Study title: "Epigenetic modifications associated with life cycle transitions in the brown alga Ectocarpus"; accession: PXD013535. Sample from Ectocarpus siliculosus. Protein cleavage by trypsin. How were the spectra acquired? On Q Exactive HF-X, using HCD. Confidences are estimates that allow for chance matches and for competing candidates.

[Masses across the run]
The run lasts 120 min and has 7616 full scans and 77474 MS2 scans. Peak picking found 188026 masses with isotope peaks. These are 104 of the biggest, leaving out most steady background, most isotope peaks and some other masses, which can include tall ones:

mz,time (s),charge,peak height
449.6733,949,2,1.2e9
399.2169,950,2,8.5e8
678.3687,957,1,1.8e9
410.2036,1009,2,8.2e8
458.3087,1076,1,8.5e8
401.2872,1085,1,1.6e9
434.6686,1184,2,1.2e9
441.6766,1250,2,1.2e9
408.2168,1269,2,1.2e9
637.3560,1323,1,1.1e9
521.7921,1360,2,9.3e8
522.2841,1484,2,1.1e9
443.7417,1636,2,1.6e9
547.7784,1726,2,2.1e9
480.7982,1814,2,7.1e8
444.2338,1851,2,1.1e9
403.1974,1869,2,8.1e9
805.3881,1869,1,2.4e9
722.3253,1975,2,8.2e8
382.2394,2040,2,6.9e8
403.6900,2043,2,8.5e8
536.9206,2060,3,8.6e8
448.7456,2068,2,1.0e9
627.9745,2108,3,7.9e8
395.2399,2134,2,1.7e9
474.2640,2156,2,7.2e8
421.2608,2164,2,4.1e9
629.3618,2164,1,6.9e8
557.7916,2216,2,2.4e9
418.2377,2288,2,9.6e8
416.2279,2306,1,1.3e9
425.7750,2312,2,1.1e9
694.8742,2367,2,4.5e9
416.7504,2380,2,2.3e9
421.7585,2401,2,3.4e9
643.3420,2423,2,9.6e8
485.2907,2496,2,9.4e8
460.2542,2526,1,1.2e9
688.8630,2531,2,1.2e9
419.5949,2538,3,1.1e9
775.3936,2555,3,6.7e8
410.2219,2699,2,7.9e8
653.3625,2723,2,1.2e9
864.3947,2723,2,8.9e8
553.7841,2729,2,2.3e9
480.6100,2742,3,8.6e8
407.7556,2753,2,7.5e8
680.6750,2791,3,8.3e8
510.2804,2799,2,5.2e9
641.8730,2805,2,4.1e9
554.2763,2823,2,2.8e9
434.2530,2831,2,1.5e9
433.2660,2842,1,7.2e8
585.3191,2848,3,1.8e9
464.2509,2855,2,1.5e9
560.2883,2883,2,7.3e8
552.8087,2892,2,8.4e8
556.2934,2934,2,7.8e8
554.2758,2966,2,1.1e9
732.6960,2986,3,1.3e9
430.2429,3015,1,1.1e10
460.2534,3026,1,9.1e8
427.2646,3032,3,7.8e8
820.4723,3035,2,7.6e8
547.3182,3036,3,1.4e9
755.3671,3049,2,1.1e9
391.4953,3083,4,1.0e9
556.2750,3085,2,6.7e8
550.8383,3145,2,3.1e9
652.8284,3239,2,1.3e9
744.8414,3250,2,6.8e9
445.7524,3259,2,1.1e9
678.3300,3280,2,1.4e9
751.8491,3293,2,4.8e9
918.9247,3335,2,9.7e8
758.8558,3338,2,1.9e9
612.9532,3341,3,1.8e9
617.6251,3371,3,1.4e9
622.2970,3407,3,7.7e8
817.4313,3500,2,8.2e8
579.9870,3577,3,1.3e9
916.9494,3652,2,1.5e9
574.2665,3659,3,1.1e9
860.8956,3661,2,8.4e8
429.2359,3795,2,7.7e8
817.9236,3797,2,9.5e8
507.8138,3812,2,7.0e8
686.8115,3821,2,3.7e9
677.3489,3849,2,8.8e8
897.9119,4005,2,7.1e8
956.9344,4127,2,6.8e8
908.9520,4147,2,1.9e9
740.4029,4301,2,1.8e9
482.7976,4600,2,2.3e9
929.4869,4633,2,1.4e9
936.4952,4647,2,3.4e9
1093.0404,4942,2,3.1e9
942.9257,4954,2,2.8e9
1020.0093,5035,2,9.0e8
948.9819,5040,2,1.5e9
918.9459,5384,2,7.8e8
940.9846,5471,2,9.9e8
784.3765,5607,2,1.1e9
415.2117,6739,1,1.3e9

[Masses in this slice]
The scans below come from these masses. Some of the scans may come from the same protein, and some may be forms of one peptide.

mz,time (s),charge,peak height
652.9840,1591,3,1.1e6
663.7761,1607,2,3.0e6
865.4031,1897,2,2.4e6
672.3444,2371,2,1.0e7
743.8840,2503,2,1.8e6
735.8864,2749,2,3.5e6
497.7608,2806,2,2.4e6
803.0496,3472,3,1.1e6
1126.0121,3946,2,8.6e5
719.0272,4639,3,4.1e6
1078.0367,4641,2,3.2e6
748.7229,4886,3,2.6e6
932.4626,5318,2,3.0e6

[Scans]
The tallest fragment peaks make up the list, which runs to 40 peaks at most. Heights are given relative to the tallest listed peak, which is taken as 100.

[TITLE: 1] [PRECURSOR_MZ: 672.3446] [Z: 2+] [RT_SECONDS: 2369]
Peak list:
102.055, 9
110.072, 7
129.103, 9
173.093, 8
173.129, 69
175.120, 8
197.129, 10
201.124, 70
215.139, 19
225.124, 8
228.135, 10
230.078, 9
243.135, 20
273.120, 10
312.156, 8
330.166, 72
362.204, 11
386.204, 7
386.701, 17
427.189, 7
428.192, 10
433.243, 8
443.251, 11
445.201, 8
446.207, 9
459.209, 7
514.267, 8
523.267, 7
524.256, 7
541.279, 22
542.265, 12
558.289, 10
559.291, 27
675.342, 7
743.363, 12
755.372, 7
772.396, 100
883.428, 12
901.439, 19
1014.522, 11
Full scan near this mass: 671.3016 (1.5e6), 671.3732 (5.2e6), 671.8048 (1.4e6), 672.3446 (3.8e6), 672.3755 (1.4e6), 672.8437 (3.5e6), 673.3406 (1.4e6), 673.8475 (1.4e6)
Annotation: y8 (772.396) | b3 (330.166) | b2 (201.124) | a2 (173.129) | int. LE (243.135) | int. LE-CO (215.139) | y9 (901.439) | y8^2 (386.701) | y9-H2O (883.428) | y10 (1014.522) | y3 (362.204) | b4 (443.251) | y1-H2O (129.103) | immonium E (102.055) | y4 (433.243) | int. LE-H2O (225.124) | b3-H2O (312.156) | y8-NH3 (755.372) | y7 (675.342)
Shortlist: {"SLEIEPGNAANTK": "99%"}
Protein: Uncharacterized protein (Esi_0177_0024, D7FN86)

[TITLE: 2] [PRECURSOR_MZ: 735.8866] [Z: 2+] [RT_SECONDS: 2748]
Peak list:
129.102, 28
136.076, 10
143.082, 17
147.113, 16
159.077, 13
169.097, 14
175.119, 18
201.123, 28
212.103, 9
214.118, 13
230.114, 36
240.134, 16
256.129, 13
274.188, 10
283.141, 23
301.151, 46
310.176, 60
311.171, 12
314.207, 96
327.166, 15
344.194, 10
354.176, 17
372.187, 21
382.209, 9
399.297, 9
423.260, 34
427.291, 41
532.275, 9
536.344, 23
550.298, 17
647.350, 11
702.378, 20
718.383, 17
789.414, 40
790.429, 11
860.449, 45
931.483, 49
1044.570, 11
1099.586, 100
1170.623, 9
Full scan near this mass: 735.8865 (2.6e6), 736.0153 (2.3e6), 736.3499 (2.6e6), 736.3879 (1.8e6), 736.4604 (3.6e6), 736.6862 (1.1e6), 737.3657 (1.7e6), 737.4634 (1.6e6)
Annotation: y13 (1099.586) | b4 (301.151) | y10 (860.449) | y9 (789.414) | b3 (230.114) | b4-H2O (283.141) | b5 (372.187) | y1 (175.119) | int. AA (143.082) | b5-H2O (354.176) | y13^2 (550.298) | y8 (718.383) | int. AAP (240.134) | int. AP (169.097) | b2 (159.077) | int. AAA (214.118) | int. AAAP (311.171) | y7 (647.350) | a5 (344.194) | int. PAAAA (382.209) | y14 (1170.623) | b3-H2O (212.103)
Shortlist: {"SAAAAPAAAAAAAAATSR": "99%"}
Protein: Uncharacterized protein (Esi_0177_0024, D7FN86)
Likely co-fragmented peptide: GGSKTPDM(+15.99)NEEIAASGIEEVR (3+, m/z 736.01): y2 (274.188) | y4 (532.275) | y6 (702.378) | y9 (931.483) | y10 (1044.570)

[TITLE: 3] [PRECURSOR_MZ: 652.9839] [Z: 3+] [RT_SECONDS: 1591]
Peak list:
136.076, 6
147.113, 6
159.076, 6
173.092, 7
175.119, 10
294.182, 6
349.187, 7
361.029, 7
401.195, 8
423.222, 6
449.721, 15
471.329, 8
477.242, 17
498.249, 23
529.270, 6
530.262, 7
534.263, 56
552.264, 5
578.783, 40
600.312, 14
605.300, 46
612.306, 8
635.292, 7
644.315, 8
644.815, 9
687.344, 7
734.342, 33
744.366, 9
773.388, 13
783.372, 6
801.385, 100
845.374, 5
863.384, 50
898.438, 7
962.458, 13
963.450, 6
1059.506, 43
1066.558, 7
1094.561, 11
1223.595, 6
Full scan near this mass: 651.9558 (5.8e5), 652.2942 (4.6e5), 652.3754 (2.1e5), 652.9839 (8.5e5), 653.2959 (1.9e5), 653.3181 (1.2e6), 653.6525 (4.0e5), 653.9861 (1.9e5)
Annotation: b9 (801.385) | y6 (534.263) | y9 (863.384) | y7 (605.300) | y11 (1059.506) | y12^2 (578.783) | y8 (734.342) | b11^2 (498.249) | y5 (477.242) | b10^2 (449.721) | b6 (600.312) | y10 (962.458) | a9 (773.388) | b12 (1094.561) | y1 (175.119) | b8 (744.366) | b9^2 (401.195) | b13^2 (612.306) | b10 (898.438) | y3 (349.187) | b7 (687.344) | a12 (1066.558) | y11^2 (530.262) | int. PPVE (423.222) | b13 (1223.595) | b5 (529.270) | int. PPV (294.182) | b9-H2O (783.372) | int. AS (159.076) | y9-H2O (845.374) | int. PPVEE (552.264)
Shortlist: {"ARTEAASGGPPVEEAGGASSR": "99%"}
Protein: Uncharacterized protein (Esi_0177_0024, D7FN86)

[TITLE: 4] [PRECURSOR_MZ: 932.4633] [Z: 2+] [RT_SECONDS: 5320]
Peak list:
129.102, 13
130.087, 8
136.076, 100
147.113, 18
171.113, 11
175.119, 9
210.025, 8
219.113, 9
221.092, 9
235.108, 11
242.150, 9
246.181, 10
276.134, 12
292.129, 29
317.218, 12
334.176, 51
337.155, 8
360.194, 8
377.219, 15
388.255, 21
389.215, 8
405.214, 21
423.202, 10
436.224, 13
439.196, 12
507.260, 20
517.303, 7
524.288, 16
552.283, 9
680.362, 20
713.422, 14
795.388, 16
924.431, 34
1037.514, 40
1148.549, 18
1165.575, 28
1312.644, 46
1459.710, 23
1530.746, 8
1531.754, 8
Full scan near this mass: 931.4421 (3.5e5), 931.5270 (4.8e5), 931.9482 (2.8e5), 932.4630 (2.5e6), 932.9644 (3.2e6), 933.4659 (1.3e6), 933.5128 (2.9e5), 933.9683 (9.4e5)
Annotation: immonium Y (136.076) | b3 (334.176) | y11 (1312.644) | y9 (1037.514) | y8 (924.431) | int. GYA (292.129) | y10 (1165.575) | y12 (1459.710) | y4 (388.255) | b4 (405.214) | y6 (680.362) | y1 (147.113) | y10-NH3 (1148.549) | y7 (795.388) | a5 (524.288) | a4 (377.219) | y1-H2O (129.102) | int. FQ (276.134) | y3 (317.218) | int. GYAF (439.196) | int. YA (235.108) | b2 (171.113) | y2 (246.181) | int. FFQ (423.202) | int. AF (219.113) | int. GY (221.092) | b5 (552.283) | int. QL (242.150) | y13 isotope (1531.754) | int. FQL (389.215) | y1-NH3 (130.087) | y13 (1530.746) | y5 (517.303)
Shortlist: {"LGYAFFQLEDYEAAVK": "99%"}
Protein: Uncharacterized protein (Esi_0177_0024, D7FN86)

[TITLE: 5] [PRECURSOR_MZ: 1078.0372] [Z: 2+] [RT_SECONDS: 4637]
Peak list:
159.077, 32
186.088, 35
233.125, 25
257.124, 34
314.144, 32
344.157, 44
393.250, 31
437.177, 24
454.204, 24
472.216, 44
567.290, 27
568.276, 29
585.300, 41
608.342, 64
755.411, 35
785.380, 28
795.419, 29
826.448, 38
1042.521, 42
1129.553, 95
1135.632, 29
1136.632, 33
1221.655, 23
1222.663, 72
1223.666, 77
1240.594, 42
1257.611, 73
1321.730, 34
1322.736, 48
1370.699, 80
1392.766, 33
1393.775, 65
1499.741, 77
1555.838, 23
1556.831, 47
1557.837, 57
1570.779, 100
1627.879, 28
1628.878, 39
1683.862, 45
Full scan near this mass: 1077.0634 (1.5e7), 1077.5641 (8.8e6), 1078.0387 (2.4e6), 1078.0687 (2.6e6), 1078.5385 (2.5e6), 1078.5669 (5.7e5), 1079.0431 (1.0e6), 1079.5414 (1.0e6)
Annotation: y14 (1570.779) | y10 (1129.553) | y12 (1370.699) | y13 (1499.741) | y11 (1257.611) | y5 (608.342) | y15 (1683.862) | b4 (344.157) | b5 (472.216) | y9 (1042.521) | y11-NH3 (1240.594) | b6 (585.300) | y7 (826.448) | int. GQ (186.088) | y6 (755.411) | int. QQ (257.124) | int. GQQ (314.144) | b2 (159.077) | y3 (393.250) | b6-NH3 (568.276) | b8 (785.380) | b6-H2O (567.290) | b5-H2O (454.204)
Shortlist: {"SAGQQLAELQSSEAFSQFVK": "99%"}
Protein: Uncharacterized protein (Esi_0177_0024, D7FN86)

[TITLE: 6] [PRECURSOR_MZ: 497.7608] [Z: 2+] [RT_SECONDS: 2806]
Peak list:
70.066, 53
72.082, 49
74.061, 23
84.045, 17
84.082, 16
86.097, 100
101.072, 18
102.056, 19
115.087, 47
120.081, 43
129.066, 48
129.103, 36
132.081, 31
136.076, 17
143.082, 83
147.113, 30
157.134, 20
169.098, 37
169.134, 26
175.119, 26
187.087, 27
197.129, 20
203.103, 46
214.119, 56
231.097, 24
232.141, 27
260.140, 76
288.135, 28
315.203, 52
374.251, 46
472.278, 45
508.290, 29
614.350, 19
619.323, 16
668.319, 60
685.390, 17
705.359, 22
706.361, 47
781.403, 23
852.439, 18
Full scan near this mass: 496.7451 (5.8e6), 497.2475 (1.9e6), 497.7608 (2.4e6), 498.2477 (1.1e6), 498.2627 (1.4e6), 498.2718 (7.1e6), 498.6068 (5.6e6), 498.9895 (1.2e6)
Annotation: immonium L/I (86.097) | b2 (143.082) | y5 (668.319) | b3 (214.119) | a2 (115.087) | y4 (508.290) | y2 (232.141) | y1 (175.119) | y6 (781.403) | y7 (852.439) | immonium Y (136.076)
Shortlist: {"AAALC(+57.02)YLGR": "99%"}
Protein: Uncharacterized protein (Esi_0177_0024, D7FN86)

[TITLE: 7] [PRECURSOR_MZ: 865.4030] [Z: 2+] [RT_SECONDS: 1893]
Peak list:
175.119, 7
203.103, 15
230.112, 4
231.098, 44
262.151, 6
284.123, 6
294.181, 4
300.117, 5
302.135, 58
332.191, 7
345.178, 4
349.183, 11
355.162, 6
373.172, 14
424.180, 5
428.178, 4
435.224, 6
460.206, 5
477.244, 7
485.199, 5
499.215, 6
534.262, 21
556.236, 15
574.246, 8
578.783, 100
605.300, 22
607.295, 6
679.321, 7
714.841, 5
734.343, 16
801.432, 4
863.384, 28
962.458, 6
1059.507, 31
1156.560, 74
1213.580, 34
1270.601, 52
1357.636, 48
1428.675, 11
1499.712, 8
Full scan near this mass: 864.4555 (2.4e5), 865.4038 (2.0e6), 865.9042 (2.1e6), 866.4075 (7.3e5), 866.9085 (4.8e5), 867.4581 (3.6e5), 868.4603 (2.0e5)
Compared with scan 3, this peptide measures about 227.14 Da lighter. The peaks in common include scan 3's y5, y6, y7, y8, y9, y10, y11 and y12^2. Moved by the same mass: scan 3's b5 to 302.135 (b3 here), b6 to 373.172 (b4 here), b7 to 460.206 (b5 here), b9 to 574.246 (b7 here).
Annotation: y12^2 (578.783) | y12 (1156.560) | b3 (302.135) | y14 (1270.601) | y15 (1357.636) | b2 (231.098) | y13 (1213.580) | y11 (1059.507) | y9 (863.384) | y7 (605.300) | y6 (534.262) | y8 (734.343) | b7-H2O (556.236) | a2 (203.103) | b4 (373.172) | y3 (349.183) | y16 (1428.675) | y17 (1499.712) | b7 (574.246) | y5 (477.244) | y1 (175.119) | y15^2 (679.321) | y13^2 (607.295) | y10 (962.458) | b3-H2O (284.123) | y2 (262.151) | b6-H2O (499.215) | b4-H2O (355.162) | b5 (460.206) | y16^2 (714.841) | a4 (345.178) | int. AAS (230.112) | int. PPV (294.181)
Shortlist: {"TEAASGGPPVEEAGGASSR": "99%"}
Protein: Uncharacterized protein (Esi_0177_0024, D7FN86)

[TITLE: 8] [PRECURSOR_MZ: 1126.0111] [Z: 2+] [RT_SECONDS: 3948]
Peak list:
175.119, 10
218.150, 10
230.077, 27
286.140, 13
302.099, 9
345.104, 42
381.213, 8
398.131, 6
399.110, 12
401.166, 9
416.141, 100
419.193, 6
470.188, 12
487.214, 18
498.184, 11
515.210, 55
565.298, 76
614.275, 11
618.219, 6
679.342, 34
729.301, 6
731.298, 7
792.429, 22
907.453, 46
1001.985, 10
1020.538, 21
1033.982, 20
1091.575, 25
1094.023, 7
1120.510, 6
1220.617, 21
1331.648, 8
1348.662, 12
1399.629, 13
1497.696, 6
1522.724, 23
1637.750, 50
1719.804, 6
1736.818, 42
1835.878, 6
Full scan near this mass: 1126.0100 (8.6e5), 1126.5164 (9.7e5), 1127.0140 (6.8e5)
Annotation: b4 (416.141) | y5 (565.298) | b5 (515.210) | y14 (1637.750) | y8 (907.453) | b3 (345.104) | y15 (1736.818) | y6 (679.342) | b2 (230.077) | y10 (1091.575) | y13 (1522.724) | y7 (792.429) | y9 (1020.538) | y11 (1220.617) | a5 (487.214) | int. DAV (286.140) | b6 (614.275) | b5-NH3 (498.184) | y2 (218.150) | int. DDAV (401.166) | int. DDA (302.099) | y3 (381.213) | y12-NH3 (1331.648) | y16 (1835.878) | int. PSYA (419.193) | b4-H2O (398.131) | y15-NH3 (1719.804) | b7 (729.301)
Shortlist: {"NDDAVVDC(+71.04)QEAIDLNPSYAK": "75%"}
Protein: Uncharacterized protein (Esi_0177_0024, D7FN86), if the peptide is right

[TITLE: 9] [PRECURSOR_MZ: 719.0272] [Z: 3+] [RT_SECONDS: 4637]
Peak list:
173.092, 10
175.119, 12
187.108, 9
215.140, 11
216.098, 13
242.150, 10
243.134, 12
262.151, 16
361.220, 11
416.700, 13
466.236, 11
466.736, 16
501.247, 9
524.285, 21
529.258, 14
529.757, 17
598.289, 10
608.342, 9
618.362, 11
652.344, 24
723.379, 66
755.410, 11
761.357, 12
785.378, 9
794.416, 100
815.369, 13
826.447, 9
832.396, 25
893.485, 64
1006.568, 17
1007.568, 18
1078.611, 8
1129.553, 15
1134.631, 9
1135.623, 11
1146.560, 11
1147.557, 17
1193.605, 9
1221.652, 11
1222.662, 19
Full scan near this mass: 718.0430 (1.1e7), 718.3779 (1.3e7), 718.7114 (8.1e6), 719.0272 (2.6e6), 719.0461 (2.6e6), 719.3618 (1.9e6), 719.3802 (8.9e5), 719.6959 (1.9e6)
The same neutral mass as scan 5, in a different charge state and at about the same time. Shared peaks include scan 5's b8, y5, y6, y7 and y10.
Annotation: y10 (1129.553) | b3 (216.098) | y6 (755.410) | y7 (826.447) | y5 (608.342) | b8 (785.378)
Shortlist: {"SAGQQLAELQSSEAFSQFVK": "90%"}
Protein: Uncharacterized protein (Esi_0177_0024, D7FN86)
Likely co-fragmented peptide: VNQNAAYAVSGALVAAQYVSR (3+, m/z 718.04): y1 (175.119) | y2 (262.151) | y3 (361.220) | y4 (524.285) | y5 (652.344) | y6 (723.379) | b7 (761.357) | y7 (794.416) | b8 (832.396) | y8 (893.485) | y9 (1006.568) | y11 (1134.631) | b12 (1146.560)

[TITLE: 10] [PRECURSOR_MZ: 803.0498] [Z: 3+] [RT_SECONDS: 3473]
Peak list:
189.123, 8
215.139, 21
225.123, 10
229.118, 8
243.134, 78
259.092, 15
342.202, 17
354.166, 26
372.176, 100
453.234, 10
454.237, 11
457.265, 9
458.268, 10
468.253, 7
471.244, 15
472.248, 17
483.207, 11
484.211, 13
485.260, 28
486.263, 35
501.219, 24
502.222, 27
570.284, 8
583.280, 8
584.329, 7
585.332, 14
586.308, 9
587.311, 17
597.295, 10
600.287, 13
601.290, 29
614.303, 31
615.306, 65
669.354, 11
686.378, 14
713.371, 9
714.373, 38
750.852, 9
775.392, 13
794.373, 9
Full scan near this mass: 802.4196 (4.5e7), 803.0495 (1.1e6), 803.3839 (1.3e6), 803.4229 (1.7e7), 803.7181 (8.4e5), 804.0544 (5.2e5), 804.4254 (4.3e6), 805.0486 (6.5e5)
Annotation: y13^2 (750.852) | y14^2 (794.373)
Shortlist: {"YTEALELSPSGPNSHVYLC(+57.02)NR": "60%"}
Protein: Uncharacterized protein (Esi_0177_0024, D7FN86), if the peptide is right

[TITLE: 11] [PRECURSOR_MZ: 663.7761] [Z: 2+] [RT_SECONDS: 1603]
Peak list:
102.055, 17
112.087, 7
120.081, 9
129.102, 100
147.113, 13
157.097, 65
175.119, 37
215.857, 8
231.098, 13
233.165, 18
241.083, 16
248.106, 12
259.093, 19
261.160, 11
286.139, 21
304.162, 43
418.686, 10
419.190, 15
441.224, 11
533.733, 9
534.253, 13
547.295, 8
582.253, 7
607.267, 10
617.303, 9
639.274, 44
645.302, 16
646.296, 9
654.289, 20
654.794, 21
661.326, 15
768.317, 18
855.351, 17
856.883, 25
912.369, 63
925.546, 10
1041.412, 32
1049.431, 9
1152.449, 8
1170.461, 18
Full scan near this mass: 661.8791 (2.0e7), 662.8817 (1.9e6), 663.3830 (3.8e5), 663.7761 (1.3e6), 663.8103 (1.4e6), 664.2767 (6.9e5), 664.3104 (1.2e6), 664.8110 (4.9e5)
Annotation: a2 (129.102) | b2 (157.097) | y8 (912.369) | y5 (639.274) | y2 (304.162) | y1 (175.119) | y9 (1041.412) | b3 (286.139) | int. EE (259.093) | y6 (768.317) | y10 (1170.461) | y7 (855.351) | immonium E (102.055) | int. EE-H2O (241.083) | y3 (419.190) | int. EE-CO (231.098) | y4 (582.253) | immonium R-NH3 (112.087)
Shortlist: {"GVEEGSEGYDER": "99%"}
Protein: Uncharacterized protein (Esi_0177_0024, D7FN86)

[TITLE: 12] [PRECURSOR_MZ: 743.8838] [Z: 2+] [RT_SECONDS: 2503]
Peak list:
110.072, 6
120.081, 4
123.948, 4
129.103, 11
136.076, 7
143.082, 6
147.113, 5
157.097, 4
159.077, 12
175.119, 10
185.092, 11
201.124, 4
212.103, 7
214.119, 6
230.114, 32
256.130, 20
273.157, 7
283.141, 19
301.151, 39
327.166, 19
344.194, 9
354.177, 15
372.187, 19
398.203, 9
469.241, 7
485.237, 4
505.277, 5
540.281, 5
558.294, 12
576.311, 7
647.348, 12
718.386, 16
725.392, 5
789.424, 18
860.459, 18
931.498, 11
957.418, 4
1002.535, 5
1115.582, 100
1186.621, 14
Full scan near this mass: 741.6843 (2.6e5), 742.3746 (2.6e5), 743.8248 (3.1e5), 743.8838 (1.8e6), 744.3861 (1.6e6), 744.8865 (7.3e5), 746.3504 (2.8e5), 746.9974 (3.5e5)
Relative to scan 2, this peptide measures about 15.99 Da heavier. Shared peaks include that scan's b3, b4, b5, y1, y7, y8, y9 and y10. Shifted by that mass, divided by the ion's charge: that scan's y13 to 1115.582, y13^2 to 558.294, y14 to 1186.621.
Annotation: y13 (1115.582) | b4 (301.151) | b3 (230.114) | int. AAP(+15.99) (256.130) | int. AAAP(+15.99) (327.166) | b4-H2O (283.141) | b5 (372.187) | y9 (789.424) | y10 (860.459) | y8 (718.386) | b5-H2O (354.177) | y14 (1186.621) | b2 (159.077) | y13^2 (558.294) | y7 (647.348) | y11 (931.498) | int. AP(+15.99) (185.092) | y1 (175.119) | a5 (344.194) | int. P(+15.99)AAAA (398.203) | b3-H2O (212.103) | y6 (576.311) | a4 (273.157) | int. P(+15.99)AAAAA (469.241) | int. AAA (214.119) | int. AA (143.082) | y12 (1002.535) | y5 (505.277) | int. AP(+15.99)-CO (157.097) | b6 (485.237)
Shortlist: {"SAAAAP(+15.99)AAAAAAAAATSR": "90%"}
Protein: Uncharacterized protein (Esi_0177_0024, D7FN86)

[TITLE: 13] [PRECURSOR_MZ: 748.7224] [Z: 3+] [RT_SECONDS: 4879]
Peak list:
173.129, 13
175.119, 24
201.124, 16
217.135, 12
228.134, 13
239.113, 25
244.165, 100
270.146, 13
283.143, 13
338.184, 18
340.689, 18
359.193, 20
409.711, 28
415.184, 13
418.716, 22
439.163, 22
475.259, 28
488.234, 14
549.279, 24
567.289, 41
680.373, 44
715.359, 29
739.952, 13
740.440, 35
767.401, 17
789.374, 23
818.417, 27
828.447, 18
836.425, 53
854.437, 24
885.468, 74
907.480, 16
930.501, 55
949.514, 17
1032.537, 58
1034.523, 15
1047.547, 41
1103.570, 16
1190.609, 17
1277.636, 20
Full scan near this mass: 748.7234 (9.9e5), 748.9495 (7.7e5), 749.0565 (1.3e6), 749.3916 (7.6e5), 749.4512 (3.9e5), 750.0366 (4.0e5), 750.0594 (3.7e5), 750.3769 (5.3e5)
Annotation: y2 (244.165) | y8 (885.468) | y9 (1032.537) | b9-H2O (836.425) | b7 (680.373) | b6 (567.289) | y6 (715.359) | b10-H2O^2 (475.259) | b2 (239.113) | b9 (854.437) | b6-H2O (549.279) | b9-H2O^2 (418.716) | y3 (359.193) | y12 (1277.636) | b7^2 (340.689) | y7 (828.447) | b3 (338.184) | b8 (767.401) | y11 (1190.609) | b10-H2O (949.514) | y10 (1103.570) | int. IS (201.124) | y4 (488.234) | int. LN (228.134) | int. IS-CO (173.129)
Shortlist: {"THVASAISSLSSAFGLNLEDPK": "99%"}
Protein: Uncharacterized protein (Esi_0177_0024, D7FN86)

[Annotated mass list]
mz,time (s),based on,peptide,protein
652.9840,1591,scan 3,ARTEAASGGPPVEEAGGASSR,Uncharacterized protein (D7FN86)
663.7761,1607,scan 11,GVEEGSEGYDER,Uncharacterized protein (D7FN86)
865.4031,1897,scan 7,TEAASGGPPVEEAGGASSR,Uncharacterized protein (D7FN86)
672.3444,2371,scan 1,SLEIEPGNAANTK,Uncharacterized protein (D7FN86)
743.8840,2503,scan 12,SAAAAP(+15.99)AAAAAAAAATSR,Uncharacterized protein (D7FN86)
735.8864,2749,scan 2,SAAAAPAAAAAAAAATSR,Uncharacterized protein (D7FN86)
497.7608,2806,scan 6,AAALC(+57.02)YLGR,Uncharacterized protein (D7FN86)
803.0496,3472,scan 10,YTEALELSPSGPNSHVYLC(+57.02)NR (uncertain),"Uncharacterized protein (D7FN86), if the peptide is right"
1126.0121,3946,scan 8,NDDAVVDC(+71.04)QEAIDLNPSYAK (uncertain),"Uncharacterized protein (D7FN86), if the peptide is right"
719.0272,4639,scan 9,SAGQQLAELQSSEAFSQFVK,Uncharacterized protein (D7FN86)
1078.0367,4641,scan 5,SAGQQLAELQSSEAFSQFVK,Uncharacterized protein (D7FN86)
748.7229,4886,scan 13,THVASAISSLSSAFGLNLEDPK,Uncharacterized protein (D7FN86)
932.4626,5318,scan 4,LGYAFFQLEDYEAAVK,Uncharacterized protein (D7FN86)

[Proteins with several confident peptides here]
- Scans 1, 2, 3, 4, 5, 6, 7, 9, 11, 12 and 13: 9 peptides of Uncharacterized protein (Esi_0177_0024, D7FN86). These scans cover residues 22-43, 70-89, 99-110, 120-158, 219-227, 252-267 and 272-284 of its 446 residues. Scans 8 and 10 may belong here too.